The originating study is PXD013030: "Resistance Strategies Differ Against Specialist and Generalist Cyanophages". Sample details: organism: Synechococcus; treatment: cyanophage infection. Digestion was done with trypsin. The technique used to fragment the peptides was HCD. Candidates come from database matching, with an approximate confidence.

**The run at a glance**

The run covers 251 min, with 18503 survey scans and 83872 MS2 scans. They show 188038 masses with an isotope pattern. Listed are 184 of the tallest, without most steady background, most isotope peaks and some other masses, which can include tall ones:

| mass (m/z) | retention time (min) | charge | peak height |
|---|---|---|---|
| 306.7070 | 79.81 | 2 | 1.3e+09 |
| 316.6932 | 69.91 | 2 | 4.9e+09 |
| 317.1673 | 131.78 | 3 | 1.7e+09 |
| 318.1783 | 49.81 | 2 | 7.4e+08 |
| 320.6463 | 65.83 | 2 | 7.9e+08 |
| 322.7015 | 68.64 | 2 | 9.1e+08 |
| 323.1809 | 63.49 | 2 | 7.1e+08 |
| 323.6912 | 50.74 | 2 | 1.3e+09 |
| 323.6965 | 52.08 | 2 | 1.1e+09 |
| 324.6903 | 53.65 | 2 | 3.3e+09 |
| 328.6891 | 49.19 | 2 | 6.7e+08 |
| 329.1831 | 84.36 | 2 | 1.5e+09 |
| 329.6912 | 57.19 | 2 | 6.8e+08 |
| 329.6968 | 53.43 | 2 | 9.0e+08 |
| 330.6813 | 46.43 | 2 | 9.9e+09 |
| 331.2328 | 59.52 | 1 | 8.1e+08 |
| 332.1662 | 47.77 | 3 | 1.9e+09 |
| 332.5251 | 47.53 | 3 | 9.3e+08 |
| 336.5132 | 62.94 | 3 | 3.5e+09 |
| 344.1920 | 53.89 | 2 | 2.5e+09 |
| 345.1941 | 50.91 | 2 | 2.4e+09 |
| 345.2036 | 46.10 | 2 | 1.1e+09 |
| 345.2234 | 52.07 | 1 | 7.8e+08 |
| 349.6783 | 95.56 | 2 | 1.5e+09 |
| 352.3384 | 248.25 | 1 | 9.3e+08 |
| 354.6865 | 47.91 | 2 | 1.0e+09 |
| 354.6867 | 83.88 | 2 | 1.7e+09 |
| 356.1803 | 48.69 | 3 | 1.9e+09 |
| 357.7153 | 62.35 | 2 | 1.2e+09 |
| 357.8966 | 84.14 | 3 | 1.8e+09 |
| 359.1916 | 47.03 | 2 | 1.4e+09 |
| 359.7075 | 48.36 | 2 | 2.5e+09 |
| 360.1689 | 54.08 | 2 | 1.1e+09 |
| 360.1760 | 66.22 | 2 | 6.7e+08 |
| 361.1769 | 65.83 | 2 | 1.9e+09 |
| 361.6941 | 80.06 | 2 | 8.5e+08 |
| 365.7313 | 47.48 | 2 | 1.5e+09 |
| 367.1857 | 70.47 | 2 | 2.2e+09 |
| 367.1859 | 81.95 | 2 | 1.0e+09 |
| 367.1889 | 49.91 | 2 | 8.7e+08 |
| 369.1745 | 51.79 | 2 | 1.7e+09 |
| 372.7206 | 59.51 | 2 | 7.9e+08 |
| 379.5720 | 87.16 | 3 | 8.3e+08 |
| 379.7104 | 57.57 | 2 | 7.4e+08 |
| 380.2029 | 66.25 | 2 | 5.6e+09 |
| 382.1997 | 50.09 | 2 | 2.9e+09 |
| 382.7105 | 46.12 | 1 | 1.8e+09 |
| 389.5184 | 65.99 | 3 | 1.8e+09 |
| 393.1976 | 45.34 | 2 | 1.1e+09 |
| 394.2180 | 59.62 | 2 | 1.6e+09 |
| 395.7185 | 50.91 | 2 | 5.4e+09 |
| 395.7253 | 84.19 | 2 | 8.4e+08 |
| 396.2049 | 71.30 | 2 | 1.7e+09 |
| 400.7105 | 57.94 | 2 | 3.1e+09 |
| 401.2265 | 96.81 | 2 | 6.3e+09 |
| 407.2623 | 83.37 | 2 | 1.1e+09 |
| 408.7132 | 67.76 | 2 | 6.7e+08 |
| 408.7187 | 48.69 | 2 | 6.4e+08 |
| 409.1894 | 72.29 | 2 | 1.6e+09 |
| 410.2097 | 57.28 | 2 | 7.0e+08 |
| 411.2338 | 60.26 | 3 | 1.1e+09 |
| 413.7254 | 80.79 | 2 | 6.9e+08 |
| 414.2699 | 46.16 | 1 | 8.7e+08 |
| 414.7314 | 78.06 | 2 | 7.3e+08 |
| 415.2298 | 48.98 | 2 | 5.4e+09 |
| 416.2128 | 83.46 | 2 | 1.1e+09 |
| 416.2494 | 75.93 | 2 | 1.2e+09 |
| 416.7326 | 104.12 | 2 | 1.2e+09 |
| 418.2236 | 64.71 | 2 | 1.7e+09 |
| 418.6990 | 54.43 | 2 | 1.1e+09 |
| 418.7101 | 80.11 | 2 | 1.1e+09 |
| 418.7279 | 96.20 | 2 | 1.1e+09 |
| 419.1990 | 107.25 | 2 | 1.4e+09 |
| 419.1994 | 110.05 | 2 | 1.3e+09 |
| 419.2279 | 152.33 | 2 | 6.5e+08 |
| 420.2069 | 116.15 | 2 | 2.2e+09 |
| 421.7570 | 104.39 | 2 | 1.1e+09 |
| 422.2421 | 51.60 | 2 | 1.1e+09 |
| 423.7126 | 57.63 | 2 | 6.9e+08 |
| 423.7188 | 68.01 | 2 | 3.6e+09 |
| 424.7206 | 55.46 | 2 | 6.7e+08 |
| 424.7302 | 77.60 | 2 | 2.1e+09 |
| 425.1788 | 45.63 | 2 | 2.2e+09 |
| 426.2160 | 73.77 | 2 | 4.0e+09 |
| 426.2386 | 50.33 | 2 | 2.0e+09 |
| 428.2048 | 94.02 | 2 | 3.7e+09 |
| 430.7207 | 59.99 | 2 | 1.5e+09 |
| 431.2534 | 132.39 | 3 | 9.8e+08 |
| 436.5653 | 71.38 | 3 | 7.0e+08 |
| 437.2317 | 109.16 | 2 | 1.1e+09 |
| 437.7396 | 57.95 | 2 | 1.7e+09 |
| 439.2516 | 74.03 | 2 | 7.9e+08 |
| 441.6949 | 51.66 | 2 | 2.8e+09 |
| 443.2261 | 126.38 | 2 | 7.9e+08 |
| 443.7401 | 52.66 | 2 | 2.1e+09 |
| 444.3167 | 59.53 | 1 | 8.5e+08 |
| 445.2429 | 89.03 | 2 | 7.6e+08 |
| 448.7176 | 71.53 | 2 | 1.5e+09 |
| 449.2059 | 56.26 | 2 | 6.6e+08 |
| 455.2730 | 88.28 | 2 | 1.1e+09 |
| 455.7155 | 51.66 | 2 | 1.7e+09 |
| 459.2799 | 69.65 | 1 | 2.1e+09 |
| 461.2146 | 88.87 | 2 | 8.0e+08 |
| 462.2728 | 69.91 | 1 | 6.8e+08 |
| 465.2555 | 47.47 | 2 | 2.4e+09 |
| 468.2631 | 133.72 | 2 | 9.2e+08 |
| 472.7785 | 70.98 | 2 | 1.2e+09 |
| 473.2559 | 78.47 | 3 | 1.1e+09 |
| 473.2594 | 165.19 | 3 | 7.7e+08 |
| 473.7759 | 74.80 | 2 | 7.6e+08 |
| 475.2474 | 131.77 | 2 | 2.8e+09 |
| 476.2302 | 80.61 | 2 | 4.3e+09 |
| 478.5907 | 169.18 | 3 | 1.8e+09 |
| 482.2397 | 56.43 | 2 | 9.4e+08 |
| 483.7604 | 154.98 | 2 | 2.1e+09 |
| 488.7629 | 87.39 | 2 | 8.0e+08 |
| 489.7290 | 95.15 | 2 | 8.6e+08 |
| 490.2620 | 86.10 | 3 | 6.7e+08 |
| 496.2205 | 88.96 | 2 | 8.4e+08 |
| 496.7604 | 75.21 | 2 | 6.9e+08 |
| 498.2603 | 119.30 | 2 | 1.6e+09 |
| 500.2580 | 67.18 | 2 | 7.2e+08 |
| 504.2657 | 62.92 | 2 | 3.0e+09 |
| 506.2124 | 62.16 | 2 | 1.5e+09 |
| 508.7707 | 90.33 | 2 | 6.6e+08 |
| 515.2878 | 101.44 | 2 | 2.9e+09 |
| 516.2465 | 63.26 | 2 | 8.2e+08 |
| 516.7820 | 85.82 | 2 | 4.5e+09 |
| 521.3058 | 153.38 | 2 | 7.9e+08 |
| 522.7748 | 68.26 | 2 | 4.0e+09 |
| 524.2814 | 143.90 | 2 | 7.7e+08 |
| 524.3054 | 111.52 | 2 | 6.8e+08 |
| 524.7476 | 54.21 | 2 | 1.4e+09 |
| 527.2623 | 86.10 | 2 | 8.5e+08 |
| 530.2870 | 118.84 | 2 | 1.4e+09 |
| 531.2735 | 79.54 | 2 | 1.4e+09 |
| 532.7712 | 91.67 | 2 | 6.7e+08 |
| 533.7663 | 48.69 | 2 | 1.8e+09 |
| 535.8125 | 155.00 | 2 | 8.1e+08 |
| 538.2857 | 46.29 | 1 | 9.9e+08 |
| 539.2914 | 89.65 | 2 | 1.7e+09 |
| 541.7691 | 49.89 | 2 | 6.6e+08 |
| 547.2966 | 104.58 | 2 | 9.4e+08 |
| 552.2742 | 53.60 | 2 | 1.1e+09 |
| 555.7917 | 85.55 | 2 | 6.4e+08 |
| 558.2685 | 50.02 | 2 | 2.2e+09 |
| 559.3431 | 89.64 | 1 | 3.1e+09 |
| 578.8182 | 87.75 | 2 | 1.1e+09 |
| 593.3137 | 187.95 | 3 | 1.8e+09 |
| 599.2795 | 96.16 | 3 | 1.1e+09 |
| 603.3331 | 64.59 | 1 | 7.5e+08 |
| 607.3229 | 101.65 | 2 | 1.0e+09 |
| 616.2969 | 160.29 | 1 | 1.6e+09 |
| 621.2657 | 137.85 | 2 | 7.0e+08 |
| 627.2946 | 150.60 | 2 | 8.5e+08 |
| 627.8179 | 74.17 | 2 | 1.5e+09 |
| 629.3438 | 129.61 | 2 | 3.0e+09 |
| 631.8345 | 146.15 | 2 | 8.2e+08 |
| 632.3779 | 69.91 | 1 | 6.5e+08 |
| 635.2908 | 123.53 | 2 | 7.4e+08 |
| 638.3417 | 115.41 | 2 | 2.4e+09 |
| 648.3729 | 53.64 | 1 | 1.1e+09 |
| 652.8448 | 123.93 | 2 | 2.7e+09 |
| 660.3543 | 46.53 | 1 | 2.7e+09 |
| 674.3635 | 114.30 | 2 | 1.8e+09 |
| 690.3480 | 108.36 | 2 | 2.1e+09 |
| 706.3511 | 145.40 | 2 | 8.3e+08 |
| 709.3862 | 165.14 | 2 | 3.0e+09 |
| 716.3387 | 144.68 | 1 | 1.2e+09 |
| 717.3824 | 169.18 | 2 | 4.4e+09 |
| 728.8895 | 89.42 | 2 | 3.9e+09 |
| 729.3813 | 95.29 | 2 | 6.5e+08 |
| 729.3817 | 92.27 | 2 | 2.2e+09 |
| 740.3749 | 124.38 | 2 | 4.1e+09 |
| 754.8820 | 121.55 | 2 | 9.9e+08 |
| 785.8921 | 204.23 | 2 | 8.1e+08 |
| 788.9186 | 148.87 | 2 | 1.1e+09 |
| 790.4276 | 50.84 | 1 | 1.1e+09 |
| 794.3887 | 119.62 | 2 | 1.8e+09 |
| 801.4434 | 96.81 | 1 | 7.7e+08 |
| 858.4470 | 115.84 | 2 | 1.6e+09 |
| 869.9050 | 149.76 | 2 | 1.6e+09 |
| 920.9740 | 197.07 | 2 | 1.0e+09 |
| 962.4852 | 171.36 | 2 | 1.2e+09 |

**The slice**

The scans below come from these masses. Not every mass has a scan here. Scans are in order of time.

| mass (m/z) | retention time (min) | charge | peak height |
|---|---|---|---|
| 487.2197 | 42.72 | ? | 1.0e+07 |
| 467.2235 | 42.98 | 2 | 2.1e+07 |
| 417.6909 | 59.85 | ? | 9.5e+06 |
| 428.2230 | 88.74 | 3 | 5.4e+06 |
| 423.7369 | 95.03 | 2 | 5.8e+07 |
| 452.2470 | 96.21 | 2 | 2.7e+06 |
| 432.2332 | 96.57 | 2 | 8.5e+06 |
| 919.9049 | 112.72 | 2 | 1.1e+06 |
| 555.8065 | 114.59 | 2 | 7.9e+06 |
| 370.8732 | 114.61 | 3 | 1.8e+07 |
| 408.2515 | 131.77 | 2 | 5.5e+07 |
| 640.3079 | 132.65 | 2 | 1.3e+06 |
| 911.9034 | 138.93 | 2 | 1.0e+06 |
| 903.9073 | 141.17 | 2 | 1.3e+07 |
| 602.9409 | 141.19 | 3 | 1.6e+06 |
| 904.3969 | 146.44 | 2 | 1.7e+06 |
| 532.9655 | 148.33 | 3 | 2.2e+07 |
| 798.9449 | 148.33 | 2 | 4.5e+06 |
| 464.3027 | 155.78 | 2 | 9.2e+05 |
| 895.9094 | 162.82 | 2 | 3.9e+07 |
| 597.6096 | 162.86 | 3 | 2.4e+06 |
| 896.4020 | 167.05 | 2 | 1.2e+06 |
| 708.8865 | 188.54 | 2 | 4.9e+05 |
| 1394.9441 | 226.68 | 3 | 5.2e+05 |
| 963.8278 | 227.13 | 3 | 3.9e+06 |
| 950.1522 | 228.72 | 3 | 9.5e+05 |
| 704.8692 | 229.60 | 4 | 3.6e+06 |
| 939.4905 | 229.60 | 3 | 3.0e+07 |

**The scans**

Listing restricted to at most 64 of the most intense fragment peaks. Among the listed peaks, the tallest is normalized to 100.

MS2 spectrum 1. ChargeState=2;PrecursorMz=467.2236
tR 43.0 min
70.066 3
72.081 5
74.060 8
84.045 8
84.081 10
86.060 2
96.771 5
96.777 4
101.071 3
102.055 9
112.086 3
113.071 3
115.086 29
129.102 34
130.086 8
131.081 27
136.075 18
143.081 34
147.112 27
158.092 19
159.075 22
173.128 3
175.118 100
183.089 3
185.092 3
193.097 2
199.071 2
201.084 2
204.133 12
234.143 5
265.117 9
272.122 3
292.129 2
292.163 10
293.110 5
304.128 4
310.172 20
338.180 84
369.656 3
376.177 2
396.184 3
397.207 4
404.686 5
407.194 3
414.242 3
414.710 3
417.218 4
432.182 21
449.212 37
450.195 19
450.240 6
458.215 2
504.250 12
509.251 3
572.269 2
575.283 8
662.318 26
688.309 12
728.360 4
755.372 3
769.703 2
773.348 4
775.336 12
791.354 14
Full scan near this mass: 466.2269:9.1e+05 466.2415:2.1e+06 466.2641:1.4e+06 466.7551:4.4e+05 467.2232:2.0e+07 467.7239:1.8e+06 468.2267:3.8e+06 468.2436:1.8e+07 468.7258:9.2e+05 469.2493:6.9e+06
Possible identities:
- AAESANSQR (fairly confident, 95%)
Explained peaks:
y1: 175.118
b2: 143.081
a2: 115.086
y6: 662.318
y1-NH3: 158.092
y7: 791.354
y4: 504.250
E immonium: 102.055
y5: 575.283
E-H2O immonium: 84.045
y7-H2O: 773.348
R-NH3 immonium: 112.086
b3: 272.122
Q immonium: 101.071
y7++: 396.184
p-H2O++: 458.215

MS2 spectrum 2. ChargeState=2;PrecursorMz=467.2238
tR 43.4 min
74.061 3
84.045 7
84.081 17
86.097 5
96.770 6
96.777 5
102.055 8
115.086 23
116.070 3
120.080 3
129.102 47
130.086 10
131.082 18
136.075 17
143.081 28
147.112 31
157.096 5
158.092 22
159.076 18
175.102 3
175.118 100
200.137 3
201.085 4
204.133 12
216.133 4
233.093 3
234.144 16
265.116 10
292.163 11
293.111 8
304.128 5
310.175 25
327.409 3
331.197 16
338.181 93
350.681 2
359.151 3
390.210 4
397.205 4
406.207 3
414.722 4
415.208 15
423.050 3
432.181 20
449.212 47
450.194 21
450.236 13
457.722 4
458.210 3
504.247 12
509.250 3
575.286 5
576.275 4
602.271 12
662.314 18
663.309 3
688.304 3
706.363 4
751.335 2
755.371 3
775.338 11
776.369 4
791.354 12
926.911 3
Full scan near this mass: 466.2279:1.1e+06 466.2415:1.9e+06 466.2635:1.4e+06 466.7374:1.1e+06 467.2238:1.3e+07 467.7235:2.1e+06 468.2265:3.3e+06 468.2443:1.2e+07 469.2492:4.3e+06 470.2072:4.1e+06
The same precursor as scan 1 and at about the same time. Recurring here: scan 1's b2, y1, y4, y5, y6 and y7.
Possible identities:
- AAESANSQR (confident, 99%)
Explained peaks:
y1: 175.118
b2: 143.081
a2: 115.086
y1-NH3: 158.092
y6: 662.314
y7: 791.354
y4: 504.247
E immonium: 102.055
E-H2O immonium: 84.045
y5: 575.286
y3: 390.210
p-H2O++: 458.210
b4: 359.151

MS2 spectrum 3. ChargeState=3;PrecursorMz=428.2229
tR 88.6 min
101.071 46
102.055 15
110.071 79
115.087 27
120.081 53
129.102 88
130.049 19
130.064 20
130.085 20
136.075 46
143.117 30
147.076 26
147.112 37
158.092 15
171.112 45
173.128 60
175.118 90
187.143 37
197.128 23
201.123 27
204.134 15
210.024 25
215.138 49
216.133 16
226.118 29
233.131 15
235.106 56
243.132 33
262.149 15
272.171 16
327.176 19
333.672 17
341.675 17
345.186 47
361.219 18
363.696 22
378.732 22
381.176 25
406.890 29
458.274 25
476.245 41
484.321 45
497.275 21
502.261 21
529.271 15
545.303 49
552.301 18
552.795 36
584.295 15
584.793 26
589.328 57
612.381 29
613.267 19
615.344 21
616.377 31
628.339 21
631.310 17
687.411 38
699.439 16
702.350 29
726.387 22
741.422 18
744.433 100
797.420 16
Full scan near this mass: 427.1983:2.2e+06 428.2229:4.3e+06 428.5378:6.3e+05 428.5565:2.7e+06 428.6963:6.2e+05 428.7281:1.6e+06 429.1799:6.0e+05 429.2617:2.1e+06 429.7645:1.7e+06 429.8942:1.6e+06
Possible identities:
- PQM(+15.99)IAHLDSVR (confident, 99%)
Explained peaks:
y1: 175.118
H immonium: 110.071
y5: 589.328
Q immonium: 101.071
y4: 476.245
p-CH4SO+++: 406.890
b2: 226.118
y10-NH3++: 584.793
y6++: 363.696
y6: 726.387
y9-CH4SO++: 497.275
y3: 361.219
y7: 797.420
y1-NH3: 158.092
y9++: 529.271
y10-H2O++: 584.295

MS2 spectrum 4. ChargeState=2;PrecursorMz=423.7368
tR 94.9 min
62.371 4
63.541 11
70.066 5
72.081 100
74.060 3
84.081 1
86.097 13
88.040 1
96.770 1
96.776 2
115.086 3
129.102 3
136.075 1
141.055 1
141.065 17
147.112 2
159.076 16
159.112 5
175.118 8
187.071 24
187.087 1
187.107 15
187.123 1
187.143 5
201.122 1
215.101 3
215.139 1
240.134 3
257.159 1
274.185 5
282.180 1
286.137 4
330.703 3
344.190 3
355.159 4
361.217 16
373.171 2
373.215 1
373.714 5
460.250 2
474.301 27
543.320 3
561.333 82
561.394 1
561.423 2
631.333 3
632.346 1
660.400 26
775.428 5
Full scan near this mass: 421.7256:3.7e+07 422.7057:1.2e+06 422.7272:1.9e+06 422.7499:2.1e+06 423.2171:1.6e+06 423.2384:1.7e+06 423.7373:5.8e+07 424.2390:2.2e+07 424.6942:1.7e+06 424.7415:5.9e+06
Possible identities:
- ADVSLSVR (confident, 99%)
Explained peaks:
V immonium: 72.081
y5: 561.333
y4: 474.301
y6: 660.400
b2: 187.071
y3: 361.217
a2: 159.076
internal-VS: 187.107
L/I immonium: 86.097
y1: 175.118
y7: 775.428
internal-VS-CO: 159.112
y2: 274.185
b3: 286.137
b4-H2O: 355.159
y5-H2O: 543.320
y3-NH3: 344.190
y6++: 330.703
internal-DV: 215.101
b4: 373.171
internal-SL: 201.122
y2-NH3: 257.159
D immonium: 88.040

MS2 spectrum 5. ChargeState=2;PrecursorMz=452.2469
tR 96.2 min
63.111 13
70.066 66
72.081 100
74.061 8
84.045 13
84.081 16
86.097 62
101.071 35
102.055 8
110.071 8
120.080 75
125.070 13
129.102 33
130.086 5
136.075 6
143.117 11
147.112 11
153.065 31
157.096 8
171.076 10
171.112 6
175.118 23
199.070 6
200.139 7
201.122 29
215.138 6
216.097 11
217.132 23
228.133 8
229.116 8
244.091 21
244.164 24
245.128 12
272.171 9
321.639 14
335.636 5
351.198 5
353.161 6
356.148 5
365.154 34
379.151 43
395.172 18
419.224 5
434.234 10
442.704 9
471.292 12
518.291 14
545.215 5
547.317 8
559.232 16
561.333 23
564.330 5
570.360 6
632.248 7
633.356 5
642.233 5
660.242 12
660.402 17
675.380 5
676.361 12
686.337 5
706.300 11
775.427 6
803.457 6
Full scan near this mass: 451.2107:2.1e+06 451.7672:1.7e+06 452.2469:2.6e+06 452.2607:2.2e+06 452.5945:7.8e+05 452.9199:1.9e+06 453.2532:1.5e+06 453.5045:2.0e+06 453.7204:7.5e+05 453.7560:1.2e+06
Relative to scan 4, this peptide measures about 57.02 Da heavier. Shared peaks include that scan's y1, y5, y6 and y7. Moved by the same mass: that scan's b2 to 244.091.
Possible identities:
- (+57.02)-ADVSLSVR (tentative, 55%)
- none of these (tentative, 45%)
Explained peaks:
V immonium: 72.081
L/I immonium: 86.097
a1: 101.071
y5: 561.333
y1: 175.118
b2: 244.091
y6: 660.402
a2: 216.097
y7: 775.427

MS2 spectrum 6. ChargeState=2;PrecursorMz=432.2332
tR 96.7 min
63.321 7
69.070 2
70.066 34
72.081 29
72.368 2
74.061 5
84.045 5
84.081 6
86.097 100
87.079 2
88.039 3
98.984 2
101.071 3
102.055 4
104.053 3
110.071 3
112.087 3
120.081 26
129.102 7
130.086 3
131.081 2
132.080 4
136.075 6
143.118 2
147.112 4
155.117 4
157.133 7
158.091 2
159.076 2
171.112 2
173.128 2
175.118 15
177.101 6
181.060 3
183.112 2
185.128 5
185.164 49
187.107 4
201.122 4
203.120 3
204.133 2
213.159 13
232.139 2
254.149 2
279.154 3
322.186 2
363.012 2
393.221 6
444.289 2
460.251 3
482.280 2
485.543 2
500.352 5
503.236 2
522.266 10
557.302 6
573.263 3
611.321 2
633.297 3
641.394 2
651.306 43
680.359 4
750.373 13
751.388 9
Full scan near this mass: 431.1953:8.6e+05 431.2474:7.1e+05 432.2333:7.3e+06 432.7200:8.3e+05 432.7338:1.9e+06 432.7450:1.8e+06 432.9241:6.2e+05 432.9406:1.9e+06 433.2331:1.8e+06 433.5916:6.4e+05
Possible identities:
- IVEEAFR (confident, 99%)
Explained peaks:
L/I immonium: 86.097
a2: 185.164
y5: 651.306
V immonium: 72.081
F immonium: 120.081
y1: 175.118
b2: 213.159
y6: 750.373
y4: 522.266
y3: 393.221
E-H2O immonium: 84.045
E immonium: 102.055
y5-H2O: 633.297
R-NH3 immonium: 112.087
y2: 322.186
y1-NH3: 158.091

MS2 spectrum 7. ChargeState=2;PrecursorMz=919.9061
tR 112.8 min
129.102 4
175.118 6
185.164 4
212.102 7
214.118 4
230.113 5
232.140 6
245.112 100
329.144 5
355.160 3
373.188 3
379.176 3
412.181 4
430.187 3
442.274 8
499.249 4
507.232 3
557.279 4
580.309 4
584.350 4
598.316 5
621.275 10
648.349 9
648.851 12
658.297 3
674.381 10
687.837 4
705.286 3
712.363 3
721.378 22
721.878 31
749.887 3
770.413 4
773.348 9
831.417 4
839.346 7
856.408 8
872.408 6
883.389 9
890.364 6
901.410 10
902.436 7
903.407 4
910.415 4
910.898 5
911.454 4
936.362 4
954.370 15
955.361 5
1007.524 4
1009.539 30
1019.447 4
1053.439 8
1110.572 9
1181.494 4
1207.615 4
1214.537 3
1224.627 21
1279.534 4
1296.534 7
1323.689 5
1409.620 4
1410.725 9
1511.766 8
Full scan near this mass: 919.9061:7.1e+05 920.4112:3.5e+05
Possible identities:
- VNDTLDQVDW(+31.99)NQM(+15.99)GR (fairly confident, 90%)
Explained peaks:
y7: 954.370
y5: 621.275
y8: 1053.439
y6: 839.346
y10: 1296.534
y1: 175.118
y2: 232.140
p-H2O++: 910.898
b3: 329.144
y7-H2O: 936.362
y9: 1181.494
b4-H2O: 412.181
y5-CH4SO: 557.279
b2: 214.118
y4: 507.232
y3: 379.176
b4: 430.187
b6: 658.297

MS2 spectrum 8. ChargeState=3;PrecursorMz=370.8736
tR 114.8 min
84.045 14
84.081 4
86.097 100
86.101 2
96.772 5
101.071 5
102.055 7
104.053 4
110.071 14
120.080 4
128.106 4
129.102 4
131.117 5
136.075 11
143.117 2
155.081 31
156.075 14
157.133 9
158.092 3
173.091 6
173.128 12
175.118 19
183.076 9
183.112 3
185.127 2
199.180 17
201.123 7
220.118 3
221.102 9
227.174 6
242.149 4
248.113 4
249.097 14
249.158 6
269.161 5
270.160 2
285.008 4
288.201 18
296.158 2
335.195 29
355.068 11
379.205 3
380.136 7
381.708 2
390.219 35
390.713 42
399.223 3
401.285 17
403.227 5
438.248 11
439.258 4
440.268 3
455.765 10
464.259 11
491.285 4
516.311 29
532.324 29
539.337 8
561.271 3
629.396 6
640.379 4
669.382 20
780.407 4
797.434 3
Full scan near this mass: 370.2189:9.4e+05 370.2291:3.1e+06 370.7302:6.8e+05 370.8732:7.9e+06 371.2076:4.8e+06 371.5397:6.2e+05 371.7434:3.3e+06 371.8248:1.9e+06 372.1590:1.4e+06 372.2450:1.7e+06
Possible identities:
- EALQHMIIR (confident, 99%)
Explained peaks:
L/I immonium: 86.097
y6-NH3++: 390.713
y5++: 335.195
y4: 532.324
y5: 669.382
y1: 175.118
y2: 288.201
internal-II-CO: 199.180
y3: 401.285
E-H2O immonium: 84.045
H immonium: 110.071
y7++: 455.765
b2-H2O: 183.076
internal-AL-CO: 157.133
a1: 102.055
a2: 173.091
internal-II: 227.174
Q immonium: 101.071
internal-LQ: 242.149
y8++: 491.285
y6-NH3: 780.407
M immonium: 104.053
internal-LQH: 379.205
y6++: 399.223
b5-H2O: 561.271
y6: 797.434
y1-NH3: 158.092
b3-H2O: 296.158
internal-AL: 185.127

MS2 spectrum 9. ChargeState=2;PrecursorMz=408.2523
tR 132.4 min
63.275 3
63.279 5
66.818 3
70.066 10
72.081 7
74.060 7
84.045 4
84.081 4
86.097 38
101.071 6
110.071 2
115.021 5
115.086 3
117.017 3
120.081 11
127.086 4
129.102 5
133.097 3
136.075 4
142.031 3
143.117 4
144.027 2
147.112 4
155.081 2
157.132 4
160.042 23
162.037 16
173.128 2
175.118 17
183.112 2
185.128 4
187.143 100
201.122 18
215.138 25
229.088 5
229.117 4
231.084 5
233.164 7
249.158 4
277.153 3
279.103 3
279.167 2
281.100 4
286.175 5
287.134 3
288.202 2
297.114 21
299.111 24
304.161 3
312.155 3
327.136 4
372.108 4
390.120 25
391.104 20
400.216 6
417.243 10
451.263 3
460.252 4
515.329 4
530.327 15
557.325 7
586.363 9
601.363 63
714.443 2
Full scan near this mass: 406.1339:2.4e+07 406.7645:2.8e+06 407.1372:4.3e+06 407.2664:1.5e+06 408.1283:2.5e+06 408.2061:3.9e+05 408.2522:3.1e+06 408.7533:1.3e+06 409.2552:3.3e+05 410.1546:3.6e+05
Possible identities:
- TIVQQVK (leaning, 65%)
- none of these (doubtful, 35%)
Explained peaks:
a2: 187.143
y5: 601.363
L/I immonium: 86.097
b2: 215.138
a1: 74.060
V immonium: 72.081
Q immonium: 101.071
y1-H2O: 129.102
y1: 147.112
Q-NH3 immonium: 84.045
K-NH3 immonium: 84.081
y6: 714.443

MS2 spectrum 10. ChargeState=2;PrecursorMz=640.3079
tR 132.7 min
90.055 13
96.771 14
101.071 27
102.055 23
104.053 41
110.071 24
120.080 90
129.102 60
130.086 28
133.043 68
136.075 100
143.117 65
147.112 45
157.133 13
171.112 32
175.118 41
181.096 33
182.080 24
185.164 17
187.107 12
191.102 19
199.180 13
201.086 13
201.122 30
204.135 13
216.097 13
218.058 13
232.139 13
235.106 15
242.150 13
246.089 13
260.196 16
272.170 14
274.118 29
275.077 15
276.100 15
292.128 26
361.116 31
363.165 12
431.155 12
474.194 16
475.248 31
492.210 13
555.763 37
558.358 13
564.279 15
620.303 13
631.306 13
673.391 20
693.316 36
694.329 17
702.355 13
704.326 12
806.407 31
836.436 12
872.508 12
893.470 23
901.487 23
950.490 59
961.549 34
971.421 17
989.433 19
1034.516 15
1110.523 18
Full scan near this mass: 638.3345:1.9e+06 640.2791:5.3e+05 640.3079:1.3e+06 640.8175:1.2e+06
Possible identities:
- MNDLIEGC(+57.02)SLK (fairly confident, 90%)
Explained peaks:
C(cam) immonium: 133.043
y1-H2O: 129.102
y1: 147.112
M immonium: 104.053
y6: 693.316
y7: 806.407
b3: 361.116
y1-NH3: 130.086
E immonium: 102.055
y2: 260.196
b4: 474.194
y9: 1034.516
y5: 564.279
b2: 246.089

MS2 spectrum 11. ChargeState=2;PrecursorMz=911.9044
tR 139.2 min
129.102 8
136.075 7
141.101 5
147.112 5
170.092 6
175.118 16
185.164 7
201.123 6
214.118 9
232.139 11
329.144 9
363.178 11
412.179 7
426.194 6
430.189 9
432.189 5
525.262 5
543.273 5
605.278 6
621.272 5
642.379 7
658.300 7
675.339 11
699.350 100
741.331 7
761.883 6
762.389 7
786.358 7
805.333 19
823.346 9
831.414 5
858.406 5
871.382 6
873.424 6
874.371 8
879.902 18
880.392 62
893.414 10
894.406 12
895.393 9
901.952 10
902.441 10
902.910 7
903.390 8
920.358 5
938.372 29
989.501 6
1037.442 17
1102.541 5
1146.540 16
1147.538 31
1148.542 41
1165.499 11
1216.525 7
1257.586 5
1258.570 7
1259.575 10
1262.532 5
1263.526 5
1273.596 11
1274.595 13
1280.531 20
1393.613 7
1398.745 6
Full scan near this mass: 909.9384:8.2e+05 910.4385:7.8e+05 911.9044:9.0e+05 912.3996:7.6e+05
Compared with scan 7, this peptide measures about 16.00 Da lighter. Recurring here: that scan's b2, b3, b4, b6, y1 and y2. Moved by the same mass: that scan's y3 to 363.178, y5 to 605.278, y6 to 823.346, y7 to 938.372, y8 to 1037.442.
Possible identities:
- VNDTLDQVDW(+31.99)NQMGR (fairly confident, 90%)
Explained peaks:
y7: 938.372
y10: 1280.531
y8: 1037.442
y1: 175.118
y3: 363.178
y2: 232.139
y9: 1165.499
b2: 214.118
y6: 823.346
b3: 329.144
b4: 430.189
p-NH3++: 903.390
b7: 786.358
b4-H2O: 412.179
b6: 658.300
y11: 1393.613
y5: 605.278
b5: 543.273
y7-H2O: 920.358
b5-H2O: 525.262

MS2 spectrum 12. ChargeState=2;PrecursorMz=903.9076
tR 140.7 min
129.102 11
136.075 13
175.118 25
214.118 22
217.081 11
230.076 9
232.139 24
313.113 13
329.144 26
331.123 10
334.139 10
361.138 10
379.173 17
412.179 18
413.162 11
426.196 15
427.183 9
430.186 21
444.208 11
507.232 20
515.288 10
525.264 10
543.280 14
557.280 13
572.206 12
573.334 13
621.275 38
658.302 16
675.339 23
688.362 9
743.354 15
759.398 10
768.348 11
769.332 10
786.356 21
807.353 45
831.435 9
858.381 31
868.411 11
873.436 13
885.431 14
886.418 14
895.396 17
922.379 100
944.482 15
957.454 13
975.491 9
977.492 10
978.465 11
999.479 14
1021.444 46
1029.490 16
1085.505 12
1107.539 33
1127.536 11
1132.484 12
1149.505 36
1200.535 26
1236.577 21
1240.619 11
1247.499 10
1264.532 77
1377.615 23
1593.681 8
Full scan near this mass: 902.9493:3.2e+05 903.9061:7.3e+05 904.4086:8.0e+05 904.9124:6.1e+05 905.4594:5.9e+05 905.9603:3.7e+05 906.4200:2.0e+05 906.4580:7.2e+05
Against scan 7, the neutral mass is about 32.00 Da lighter. Recurring here: that scan's b2, b3, b6, y1, y2, y3, y4 and y5. Moved by the same mass: that scan's y6 to 807.353, y7 to 922.379, y8 to 1021.444, y9 to 1149.505, y10 to 1264.532.
Possible identities:
- VNDTLDQVDWNQM(+15.99)GR (confident, 99%)
Explained peaks:
y7: 922.379
y10: 1264.532
y8: 1021.444
y6: 807.353
y5: 621.275
y9: 1149.505
y7-CH4SO: 858.381
b3: 329.144
y10-CH4SO: 1200.535
y1: 175.118
y2: 232.139
y11: 1377.615
b2: 214.118
b7: 786.356
y4: 507.232
b4-H2O: 412.179
p-NH3++: 895.396
y3: 379.173
b6: 658.302
y6-CH4SO: 743.354
b8: 885.431
b5: 543.280
internal-NDT-H2O: 313.113
y8-CH4SO: 957.454
y5-CH4SO: 557.280
y9-CH4SO: 1085.505
y9-NH3: 1132.484
b4-NH3: 413.162
internal-DT: 217.081
internal-NDTL: 444.208
b7-H2O: 768.348
y10-NH3: 1247.499
internal-NDT: 331.123
b5-H2O: 525.264
b7-NH3: 769.332
internal-ND: 230.076
y13: 1593.681

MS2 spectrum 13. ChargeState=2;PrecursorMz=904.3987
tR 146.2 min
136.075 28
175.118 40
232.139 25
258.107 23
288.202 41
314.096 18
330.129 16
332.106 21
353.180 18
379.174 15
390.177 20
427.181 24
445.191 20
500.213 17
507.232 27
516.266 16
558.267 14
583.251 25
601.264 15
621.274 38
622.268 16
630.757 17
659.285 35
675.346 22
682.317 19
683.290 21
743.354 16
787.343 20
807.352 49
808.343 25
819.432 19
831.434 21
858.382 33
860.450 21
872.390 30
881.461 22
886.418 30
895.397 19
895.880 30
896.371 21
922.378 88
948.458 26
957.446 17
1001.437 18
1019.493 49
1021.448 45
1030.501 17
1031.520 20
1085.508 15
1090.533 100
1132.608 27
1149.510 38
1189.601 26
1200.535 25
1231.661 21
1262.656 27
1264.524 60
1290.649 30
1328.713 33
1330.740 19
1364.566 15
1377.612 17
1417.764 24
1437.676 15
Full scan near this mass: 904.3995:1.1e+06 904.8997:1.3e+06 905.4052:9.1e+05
Against scan 12, the neutral mass is about 0.98 Da heavier. The peaks in common include scan 12's y4, y5, y6, y7, y8, y9, y10 and y11. Moved by the same mass: scan 12's b3 to 330.129, b6 to 659.285, b7 to 787.343, b8 to 886.418.
Possible identities:
- VN(+0.98)DTLDQVDWNQM(+15.99)GR (confident, 98%)
Explained peaks:
y7: 922.378
y10: 1264.524
y6: 807.352
y8: 1021.448
y1: 175.118
y5: 621.274
y9: 1149.510
b6: 659.285
y7-CH4SO: 858.382
b8: 886.418
p-NH3++: 895.880
y4: 507.232
y2: 232.139
y10-CH4SO: 1200.535
internal-N(+0.98)DT: 332.106
internal-N(+0.98)DTL: 445.191
b7: 787.343
p-H2O++: 895.397
b9: 1001.437
internal-N(+0.98)DT-H2O: 314.096
y8-CH4SO: 957.446
y11: 1377.612
y6-CH4SO: 743.354
b3: 330.129
y3: 379.174
y9-CH4SO: 1085.508

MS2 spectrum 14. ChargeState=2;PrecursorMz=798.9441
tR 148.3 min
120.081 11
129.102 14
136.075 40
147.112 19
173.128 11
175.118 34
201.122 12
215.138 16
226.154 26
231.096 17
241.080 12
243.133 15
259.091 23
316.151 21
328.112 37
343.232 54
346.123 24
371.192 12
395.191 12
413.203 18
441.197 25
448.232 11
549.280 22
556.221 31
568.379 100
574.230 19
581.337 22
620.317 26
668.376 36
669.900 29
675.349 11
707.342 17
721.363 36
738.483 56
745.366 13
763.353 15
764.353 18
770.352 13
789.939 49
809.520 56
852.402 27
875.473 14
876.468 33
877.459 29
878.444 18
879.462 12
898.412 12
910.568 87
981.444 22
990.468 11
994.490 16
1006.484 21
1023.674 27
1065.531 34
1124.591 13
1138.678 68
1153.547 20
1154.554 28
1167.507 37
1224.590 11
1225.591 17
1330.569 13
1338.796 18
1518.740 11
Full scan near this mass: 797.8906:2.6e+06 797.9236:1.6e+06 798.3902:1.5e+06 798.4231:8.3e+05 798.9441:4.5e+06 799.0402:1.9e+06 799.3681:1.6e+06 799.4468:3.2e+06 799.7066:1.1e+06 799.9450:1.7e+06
Possible identities:
- EESIDLTAGIPKPVK (confident, 99%)
Explained peaks:
y5: 568.379
y9: 910.568
y11: 1138.678
y8: 809.520
y7: 738.483
y3: 343.232
p-H2O++: 789.939
b3-H2O: 328.112
b5-H2O: 556.221
y13++: 669.900
internal-PK: 226.154
b4-H2O: 441.197
b3: 346.123
b2: 259.091
internal-SID: 316.151
y1: 147.112
b5: 574.230
y13: 1338.796
a2: 231.096
internal-LT: 215.138
y1-H2O: 129.102
b7-H2O: 770.352
b2-H2O: 241.080
internal-SI: 201.122
b9-H2O: 898.412
internal-SI-CO: 173.128

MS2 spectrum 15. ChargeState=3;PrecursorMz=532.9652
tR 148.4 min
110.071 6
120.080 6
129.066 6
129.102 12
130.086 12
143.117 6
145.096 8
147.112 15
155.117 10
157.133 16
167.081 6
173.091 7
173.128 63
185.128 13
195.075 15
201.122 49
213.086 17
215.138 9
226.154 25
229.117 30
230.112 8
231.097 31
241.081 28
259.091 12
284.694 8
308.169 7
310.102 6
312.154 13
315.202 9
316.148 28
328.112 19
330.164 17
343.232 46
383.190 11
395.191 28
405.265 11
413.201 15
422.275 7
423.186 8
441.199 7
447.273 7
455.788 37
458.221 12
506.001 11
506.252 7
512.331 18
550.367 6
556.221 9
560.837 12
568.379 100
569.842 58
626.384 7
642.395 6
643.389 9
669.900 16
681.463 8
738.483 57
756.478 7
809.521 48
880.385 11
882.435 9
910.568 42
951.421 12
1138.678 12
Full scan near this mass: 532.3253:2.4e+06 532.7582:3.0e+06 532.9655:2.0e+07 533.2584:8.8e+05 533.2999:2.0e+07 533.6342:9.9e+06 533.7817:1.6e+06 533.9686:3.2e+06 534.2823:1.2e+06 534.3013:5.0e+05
The same neutral mass as scan 14, in a different charge state and at about the same time. The peaks in common include that scan's y1, y3, y5, y7, y8, y9, y11 and y13++.
Possible identities:
- EESIDLTAGIPKPVK (confident, 99%)
Explained peaks:
y5: 568.379
internal-SI-CO: 173.128
y11++: 569.842
y7: 738.483
internal-SI: 201.122
y8: 809.521
y3: 343.232
y9: 910.568
y9++: 455.788
a2: 231.097
internal-ID: 229.117
b2-H2O: 241.081
internal-SID: 316.148
internal-PK: 226.154
b3-H2O: 328.112
y10++: 512.331
internal-ESI: 330.164
y13++: 669.900
y1: 147.112
internal-ESI-H2O: 312.154
b2: 259.091
y11-H2O++: 560.837
y11: 1138.678
y1-NH3: 130.086
y1-H2O: 129.102
y8++: 405.265
internal-LT: 215.138
b5-H2O: 556.221
internal-TAG: 230.112
internal-TA-CO: 145.096
y5++: 284.694
y6: 681.463
y12++: 626.384
b4-H2O: 441.199
y9-NH3++: 447.273
internal-PKPV: 422.275
internal-TA: 173.091
internal-AG: 129.066

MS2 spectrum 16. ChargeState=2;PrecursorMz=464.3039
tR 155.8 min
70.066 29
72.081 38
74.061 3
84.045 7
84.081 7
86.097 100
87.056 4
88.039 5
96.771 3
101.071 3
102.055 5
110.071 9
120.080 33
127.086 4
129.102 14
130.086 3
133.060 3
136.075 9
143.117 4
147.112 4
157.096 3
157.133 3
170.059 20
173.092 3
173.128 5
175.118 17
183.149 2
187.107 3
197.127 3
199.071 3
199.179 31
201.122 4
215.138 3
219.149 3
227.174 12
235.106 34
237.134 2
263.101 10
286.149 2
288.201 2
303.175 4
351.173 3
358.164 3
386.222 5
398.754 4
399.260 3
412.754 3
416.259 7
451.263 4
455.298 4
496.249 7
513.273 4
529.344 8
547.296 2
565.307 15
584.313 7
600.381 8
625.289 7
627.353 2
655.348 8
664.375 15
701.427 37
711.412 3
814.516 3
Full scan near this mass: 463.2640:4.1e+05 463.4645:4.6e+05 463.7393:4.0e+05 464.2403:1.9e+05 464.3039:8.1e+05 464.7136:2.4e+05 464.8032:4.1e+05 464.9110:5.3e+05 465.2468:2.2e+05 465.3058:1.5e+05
Possible identities:
- LLTALLQR (tentative, 50%)
- ILTALLQR (tentative, 50%)
Explained peaks under the best match:
L/I immonium: 86.097
y6: 701.427
a2: 199.179
y1: 175.118
b2: 227.174
y4: 529.344
y5: 600.381
Q-NH3 immonium: 84.045
y3: 416.259
y2: 303.175
y7-H2O++: 398.754
p-H2O++: 455.298
Q immonium: 101.071
y7: 814.516
T immonium: 74.061
b4: 399.260
y2-NH3: 286.149

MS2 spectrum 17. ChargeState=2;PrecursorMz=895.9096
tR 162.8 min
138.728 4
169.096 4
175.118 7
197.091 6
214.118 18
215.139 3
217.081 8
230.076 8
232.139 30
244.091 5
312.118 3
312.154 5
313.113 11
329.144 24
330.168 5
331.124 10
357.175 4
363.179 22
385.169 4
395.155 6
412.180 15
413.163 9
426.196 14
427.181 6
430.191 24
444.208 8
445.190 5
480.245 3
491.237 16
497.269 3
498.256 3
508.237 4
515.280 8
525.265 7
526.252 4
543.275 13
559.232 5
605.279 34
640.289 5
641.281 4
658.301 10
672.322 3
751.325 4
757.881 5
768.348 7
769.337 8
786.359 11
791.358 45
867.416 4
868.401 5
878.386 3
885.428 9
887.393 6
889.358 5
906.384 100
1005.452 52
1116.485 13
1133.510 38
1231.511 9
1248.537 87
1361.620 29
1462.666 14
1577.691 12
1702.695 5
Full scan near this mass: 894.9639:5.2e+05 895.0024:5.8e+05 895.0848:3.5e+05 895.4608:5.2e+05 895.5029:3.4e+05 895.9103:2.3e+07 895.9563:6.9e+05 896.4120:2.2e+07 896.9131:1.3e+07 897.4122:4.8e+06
Against scan 12, this peptide measures about 16.00 Da lighter. The peaks in common include that scan's b2, b3, b5, b6, b7, b8, y1 and y2. Moved by the same mass: scan 12's y3 to 363.179, y4 to 491.237, y5 to 605.279, y6 to 791.358, y7 to 906.384.
Possible identities:
- VNDTLDQVDWNQMGR (confident, 99%)
Explained peaks:
y7: 906.384
y10: 1248.537
y8: 1005.452
y6: 791.358
y9: 1133.510
y5: 605.279
y2: 232.139
y11: 1361.620
b4: 430.191
b3: 329.144
y3: 363.179
b2: 214.118
y4: 491.237
b4-H2O: 412.180
y12: 1462.666
y9-NH3: 1116.485
b5: 543.275
y13: 1577.691
internal-NDT-H2O: 313.113
b7: 786.359
internal-NDT: 331.124
b6: 658.301
b4-NH3: 413.163
y10-NH3: 1231.511
b8: 885.428
internal-NDTL: 444.208
internal-ND: 230.076
internal-DT: 217.081
a5: 515.280
b7-NH3: 769.337
y1: 175.118
b5-H2O: 525.265
b7-H2O: 768.348
b2-NH3: 197.091
p-NH3++: 887.393
y7-NH3: 889.358
b6-H2O: 640.289
b8-NH3: 868.401
internal-DTLD: 445.190
internal-DQ: 244.091
b6-NH3: 641.281
b5-NH3: 526.252
internal-LDQ: 357.175
b8-H2O: 867.416
b3-NH3: 312.118
internal-TL: 215.139

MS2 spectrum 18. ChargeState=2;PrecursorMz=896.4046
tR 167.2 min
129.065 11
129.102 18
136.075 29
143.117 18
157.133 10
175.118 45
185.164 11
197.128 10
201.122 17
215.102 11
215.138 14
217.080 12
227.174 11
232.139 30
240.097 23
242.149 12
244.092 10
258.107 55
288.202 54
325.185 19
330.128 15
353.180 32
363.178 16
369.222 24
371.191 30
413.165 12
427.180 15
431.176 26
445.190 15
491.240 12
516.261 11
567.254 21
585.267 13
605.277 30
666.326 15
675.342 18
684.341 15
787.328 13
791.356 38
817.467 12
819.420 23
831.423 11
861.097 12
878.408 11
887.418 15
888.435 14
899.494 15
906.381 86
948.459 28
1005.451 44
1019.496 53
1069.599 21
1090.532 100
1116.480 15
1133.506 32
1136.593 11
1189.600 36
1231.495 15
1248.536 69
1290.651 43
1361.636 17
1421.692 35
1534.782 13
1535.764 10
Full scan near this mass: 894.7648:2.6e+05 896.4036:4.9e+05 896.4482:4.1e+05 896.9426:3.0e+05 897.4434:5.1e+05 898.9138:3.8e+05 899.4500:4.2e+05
Compared with scan 17, the neutral mass is about 0.99 Da heavier. Recurring here: scan 17's y4, y5, y6, y7, y8, y9, y10 and y11. Shifted by that mass: that scan's b2 to 215.102, b3 to 330.128, b4 to 431.176.
Possible identities:
- VN(+0.98)DTLDQVDWNQMGR (confident, 99%)
Explained peaks:
y7: 906.381
y10: 1248.536
y1: 175.118
y8: 1005.451
y6: 791.356
y9: 1133.506
y2: 232.139
y5: 605.277
b4: 431.176
y9++: 567.254
y11: 1361.636
y3: 363.178
y10-NH3: 1231.495
internal-N(+0.98)DTL: 445.190
b3: 330.128
y9-NH3: 1116.480
b4-H2O: 413.165
y4: 491.240
b2: 215.102

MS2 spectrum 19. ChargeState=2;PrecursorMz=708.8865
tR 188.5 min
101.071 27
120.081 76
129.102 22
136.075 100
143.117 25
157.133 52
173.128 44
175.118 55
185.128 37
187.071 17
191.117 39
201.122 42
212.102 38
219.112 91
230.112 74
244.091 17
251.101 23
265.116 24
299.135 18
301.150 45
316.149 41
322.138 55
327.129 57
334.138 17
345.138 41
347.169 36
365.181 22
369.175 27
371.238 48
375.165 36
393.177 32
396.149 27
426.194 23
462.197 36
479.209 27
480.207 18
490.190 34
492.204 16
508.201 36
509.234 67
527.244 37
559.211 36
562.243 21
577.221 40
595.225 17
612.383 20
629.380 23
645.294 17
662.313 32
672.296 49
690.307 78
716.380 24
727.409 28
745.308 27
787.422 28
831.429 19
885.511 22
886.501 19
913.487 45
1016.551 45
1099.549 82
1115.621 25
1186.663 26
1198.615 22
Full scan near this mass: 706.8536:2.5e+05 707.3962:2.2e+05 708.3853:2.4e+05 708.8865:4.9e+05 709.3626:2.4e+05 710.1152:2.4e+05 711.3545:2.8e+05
Possible identities:
- TQAVMEALVAGGLR picked at isotope +1 (leaning, 80%)
- none of these (doubtful, 20%)
Explained peaks:
b2: 230.112
y1: 175.118
y10: 1016.551
b3: 301.150
b2-H2O: 212.102
Q immonium: 101.071
y12: 1186.663
y11: 1115.621
y9: 885.511

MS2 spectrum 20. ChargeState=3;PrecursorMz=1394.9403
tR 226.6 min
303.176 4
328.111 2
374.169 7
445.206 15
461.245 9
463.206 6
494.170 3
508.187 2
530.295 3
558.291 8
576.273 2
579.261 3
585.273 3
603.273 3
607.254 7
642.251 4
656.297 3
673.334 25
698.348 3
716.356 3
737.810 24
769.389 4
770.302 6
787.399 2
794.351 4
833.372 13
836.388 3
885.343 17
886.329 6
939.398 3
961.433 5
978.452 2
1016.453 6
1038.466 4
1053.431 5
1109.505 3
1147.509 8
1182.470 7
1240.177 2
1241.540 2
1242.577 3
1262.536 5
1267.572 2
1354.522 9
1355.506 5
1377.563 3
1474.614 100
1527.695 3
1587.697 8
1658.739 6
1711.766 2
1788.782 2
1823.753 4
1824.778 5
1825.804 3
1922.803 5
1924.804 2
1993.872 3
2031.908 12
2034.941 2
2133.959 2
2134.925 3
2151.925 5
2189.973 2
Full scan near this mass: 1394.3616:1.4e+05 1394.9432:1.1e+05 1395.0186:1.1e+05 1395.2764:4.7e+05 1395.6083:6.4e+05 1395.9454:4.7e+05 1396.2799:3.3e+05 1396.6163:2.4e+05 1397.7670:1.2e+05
Possible identities:
- VC(+57.02)SM(+15.99)IYDPAEGDPDSGIVAGTPFEAIPDDWQC(+57.02)PIC(+57.02)GAR (confident, 99%)
Explained peaks:
y12: 1474.614
y6: 673.334
y12++: 737.810
b7: 885.343
internal-PFEA: 445.206
y7: 833.372
y17: 2031.908
b12: 1354.522
internal-PFEAI: 558.291
y9: 1147.509
y13: 1587.697
b10: 1182.470
internal-PFE: 374.169
b5: 607.254
y14: 1658.739
y4: 463.206
y17++: 1016.453
y10: 1262.536
b21: 2151.925
b9: 1053.431
y8: 961.433
b18: 1922.803
y3: 303.176
y13++: 794.351
internal-PDDWQ: 642.251
b17: 1823.753
y11: 1377.563
a5: 579.261
b4: 494.170
y19: 2189.973
internal-C(+57.02)SM(+15.99)I: 508.187
internal-DPD: 328.111
y33++: 1788.782

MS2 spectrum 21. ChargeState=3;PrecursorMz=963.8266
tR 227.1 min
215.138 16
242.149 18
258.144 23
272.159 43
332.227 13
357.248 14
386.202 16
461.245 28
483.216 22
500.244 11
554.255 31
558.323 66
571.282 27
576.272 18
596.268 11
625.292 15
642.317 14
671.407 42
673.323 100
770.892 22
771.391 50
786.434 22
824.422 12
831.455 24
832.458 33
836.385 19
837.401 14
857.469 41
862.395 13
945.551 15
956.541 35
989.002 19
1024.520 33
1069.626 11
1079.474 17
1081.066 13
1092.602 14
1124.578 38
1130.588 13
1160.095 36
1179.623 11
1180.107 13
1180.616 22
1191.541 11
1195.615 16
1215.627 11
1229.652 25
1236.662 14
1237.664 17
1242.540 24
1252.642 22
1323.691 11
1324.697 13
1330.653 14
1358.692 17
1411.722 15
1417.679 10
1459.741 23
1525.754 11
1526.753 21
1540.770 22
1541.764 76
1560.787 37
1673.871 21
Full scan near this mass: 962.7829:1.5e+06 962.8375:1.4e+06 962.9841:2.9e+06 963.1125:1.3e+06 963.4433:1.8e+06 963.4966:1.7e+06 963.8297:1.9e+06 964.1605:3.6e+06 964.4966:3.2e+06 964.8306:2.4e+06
Possible identities:
- SGLQNAASIAGM(+15.99)VLTTEC(+57.02)IVADLPEK(+57.02)K (leaning, 70%)
- none of these (doubtful, 30%)
Explained peaks:
y4: 558.323
internal-ASI: 272.159
y5: 671.407
y7: 857.469
y20++: 1124.578
y13: 1560.787
y21++: 1160.095
y8: 956.541
y18++: 1024.520
b6-NH3: 554.255
internal-M(+15.99)VLT: 461.245
b6: 571.282
y10: 1229.652
b3: 258.144
y12: 1459.741
y23++: 1252.642
y6: 786.434
b5-NH3: 483.216
y14: 1673.871
y17++: 989.002
internal-LQ: 242.149
y11: 1358.692
y22++: 1195.615
b4: 386.202
internal-LT: 215.138
b7-NH3: 625.292
b7: 642.317
y19++: 1081.066
y2: 332.227
b9-H2O: 824.422
y9: 1069.626
b5: 500.244

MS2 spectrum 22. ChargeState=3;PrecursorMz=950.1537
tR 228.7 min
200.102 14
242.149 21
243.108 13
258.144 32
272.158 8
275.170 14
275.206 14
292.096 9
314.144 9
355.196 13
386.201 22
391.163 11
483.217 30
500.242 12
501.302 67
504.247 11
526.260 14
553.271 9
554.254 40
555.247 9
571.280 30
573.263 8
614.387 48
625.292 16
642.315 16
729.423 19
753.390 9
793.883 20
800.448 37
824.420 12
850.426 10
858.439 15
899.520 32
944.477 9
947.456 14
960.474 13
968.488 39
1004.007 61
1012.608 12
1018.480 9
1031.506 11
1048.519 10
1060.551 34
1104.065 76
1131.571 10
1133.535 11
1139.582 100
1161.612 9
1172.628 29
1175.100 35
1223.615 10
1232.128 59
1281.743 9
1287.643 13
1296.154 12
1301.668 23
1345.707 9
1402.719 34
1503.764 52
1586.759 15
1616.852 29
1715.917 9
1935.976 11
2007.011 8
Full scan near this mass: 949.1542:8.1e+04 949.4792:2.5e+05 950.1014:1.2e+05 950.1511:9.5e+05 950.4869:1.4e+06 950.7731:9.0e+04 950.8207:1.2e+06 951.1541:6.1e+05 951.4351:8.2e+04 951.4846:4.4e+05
Possible identities:
- SGLQNAASIAGM(+31.99)VLTTEC(+57.02)IVADLPEKK (fairly confident, 85%)
- none of these (doubtful, 15%)
Explained peaks:
y21++: 1139.582
y20++: 1104.065
y4: 501.302
y18++: 1004.007
y23++: 1232.128
y13: 1503.764
y5: 614.387
b6-NH3: 554.254
y17++: 968.488
y7: 800.448
y22++: 1175.100
y19++: 1060.551
y12: 1402.719
b3: 258.144
y8: 899.520
b6: 571.280
b5-NH3: 483.217
y10: 1172.628
y14: 1616.852
y11: 1301.668
b4: 386.201
y4-H2O++: 242.149
b7: 642.315
b7-NH3: 625.292
y2: 275.206
y24-NH3++: 1287.643
internal-QN: 243.108
internal-PEK: 355.196
b5: 500.242
b9-H2O: 824.420
y24++: 1296.154
y9: 1012.608
internal-AGM(+31.99)V: 391.163
y17: 1935.976
y23-NH3++: 1223.615
b6-H2O: 553.271
internal-AGM(+31.99): 292.096
y15: 1715.917
p-NH3+++: 944.477
internal-QNA: 314.144
internal-ASI: 272.158
y18: 2007.011

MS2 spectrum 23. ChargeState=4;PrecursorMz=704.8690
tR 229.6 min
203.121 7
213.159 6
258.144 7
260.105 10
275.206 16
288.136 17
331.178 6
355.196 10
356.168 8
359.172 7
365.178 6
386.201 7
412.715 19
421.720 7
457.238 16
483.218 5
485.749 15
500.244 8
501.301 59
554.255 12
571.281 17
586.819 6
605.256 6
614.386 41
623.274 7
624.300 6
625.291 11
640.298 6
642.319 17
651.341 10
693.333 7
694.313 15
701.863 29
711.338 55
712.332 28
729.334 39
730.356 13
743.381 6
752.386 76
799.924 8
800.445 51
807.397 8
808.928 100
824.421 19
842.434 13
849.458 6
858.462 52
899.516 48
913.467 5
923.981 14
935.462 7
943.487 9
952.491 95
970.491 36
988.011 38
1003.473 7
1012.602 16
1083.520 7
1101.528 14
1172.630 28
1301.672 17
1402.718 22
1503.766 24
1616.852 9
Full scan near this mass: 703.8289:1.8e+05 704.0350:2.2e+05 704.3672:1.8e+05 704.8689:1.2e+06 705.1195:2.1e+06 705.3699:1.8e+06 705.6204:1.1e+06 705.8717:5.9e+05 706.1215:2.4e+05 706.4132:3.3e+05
Against scan 22, this peptide measures about 31.99 Da lighter. Recurring here: that scan's y7, y8, y9, y10, y11, y12, y13 and y14. Shifted by that mass, divided by the ion's charge: that scan's y17++ to 952.491, y18++ to 988.011.
Possible identities:
- SGLQNAASIAGMVLTTEC(+57.02)IVADLPEKK (confident, 99%)
Explained peaks:
y14++: 808.928
y17++: 952.491
y13++: 752.386
y4: 501.301
b8-H2O: 711.338
y15++: 858.462
y7: 800.445
y8: 899.516
y5: 614.386
y18++: 988.011
b11: 970.491
y12++: 701.863
y10: 1172.630
y13: 1503.766
y12: 1402.718
b9-H2O: 824.421
internal-GMV: 288.136
b7: 642.319
y11: 1301.672
b6: 571.281
y2: 275.206
y9: 1012.602
y16++: 923.981
b12: 1101.528
b9: 842.434
b6-NH3: 554.255
b7-NH3: 625.291
internal-AGM: 260.105
internal-PEK: 355.196
y11++: 651.341
y14: 1616.852
y17-H2O++: 943.487
b5: 500.244
y14-H2O++: 799.924
b3: 258.144
b4: 386.201
internal-AGMV: 359.172
b12-H2O: 1083.520
y15-H2O++: 849.458
y10++: 586.819
internal-VL: 213.159
y13-H2O++: 743.381
b10: 913.467
b5-NH3: 483.218

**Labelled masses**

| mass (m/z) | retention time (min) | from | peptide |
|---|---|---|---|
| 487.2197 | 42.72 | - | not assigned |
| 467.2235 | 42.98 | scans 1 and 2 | AAESANSQR |
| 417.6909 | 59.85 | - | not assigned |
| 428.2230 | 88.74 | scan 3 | PQM(+15.99)IAHLDSVR |
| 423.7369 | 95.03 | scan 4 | ADVSLSVR |
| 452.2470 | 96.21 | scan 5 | (+57.02)-ADVSLSVR (uncertain) |
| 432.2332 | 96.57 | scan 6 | IVEEAFR |
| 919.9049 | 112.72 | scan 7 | VNDTLDQVDW(+31.99)NQM(+15.99)GR |
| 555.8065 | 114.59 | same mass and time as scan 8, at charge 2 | EALQHMIIR |
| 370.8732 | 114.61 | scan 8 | EALQHMIIR |
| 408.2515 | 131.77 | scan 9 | TIVQQVK (uncertain) |
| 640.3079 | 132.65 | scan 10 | MNDLIEGC(+57.02)SLK |
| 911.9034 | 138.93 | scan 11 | VNDTLDQVDW(+31.99)NQMGR |
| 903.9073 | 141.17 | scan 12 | VNDTLDQVDWNQM(+15.99)GR |
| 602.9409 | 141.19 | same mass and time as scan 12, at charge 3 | VNDTLDQVDWNQM(+15.99)GR |
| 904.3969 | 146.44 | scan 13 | VN(+0.98)DTLDQVDWNQM(+15.99)GR |
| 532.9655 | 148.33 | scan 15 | EESIDLTAGIPKPVK |
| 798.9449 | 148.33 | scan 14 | EESIDLTAGIPKPVK |
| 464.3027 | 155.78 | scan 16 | LLTALLQR (I or L uncertain) |
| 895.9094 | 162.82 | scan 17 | VNDTLDQVDWNQMGR |
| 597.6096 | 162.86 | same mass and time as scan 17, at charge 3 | VNDTLDQVDWNQMGR |
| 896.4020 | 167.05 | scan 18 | VN(+0.98)DTLDQVDWNQMGR |
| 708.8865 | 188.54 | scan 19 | TQAVMEALVAGGLR picked at isotope +1 (uncertain) |
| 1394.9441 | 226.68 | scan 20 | VC(+57.02)SM(+15.99)IYDPAEGDPDSGIVAGTPFEAIPDDWQC(+57.02)PIC(+57.02)GAR |
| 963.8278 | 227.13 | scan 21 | SGLQNAASIAGM(+15.99)VLTTEC(+57.02)IVADLPEK(+57.02)K (uncertain) |
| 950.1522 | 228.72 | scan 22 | SGLQNAASIAGM(+31.99)VLTTEC(+57.02)IVADLPEKK |
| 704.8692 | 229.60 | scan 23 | SGLQNAASIAGMVLTTEC(+57.02)IVADLPEKK |
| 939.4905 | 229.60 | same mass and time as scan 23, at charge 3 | SGLQNAASIAGMVLTTEC(+57.02)IVADLPEKK |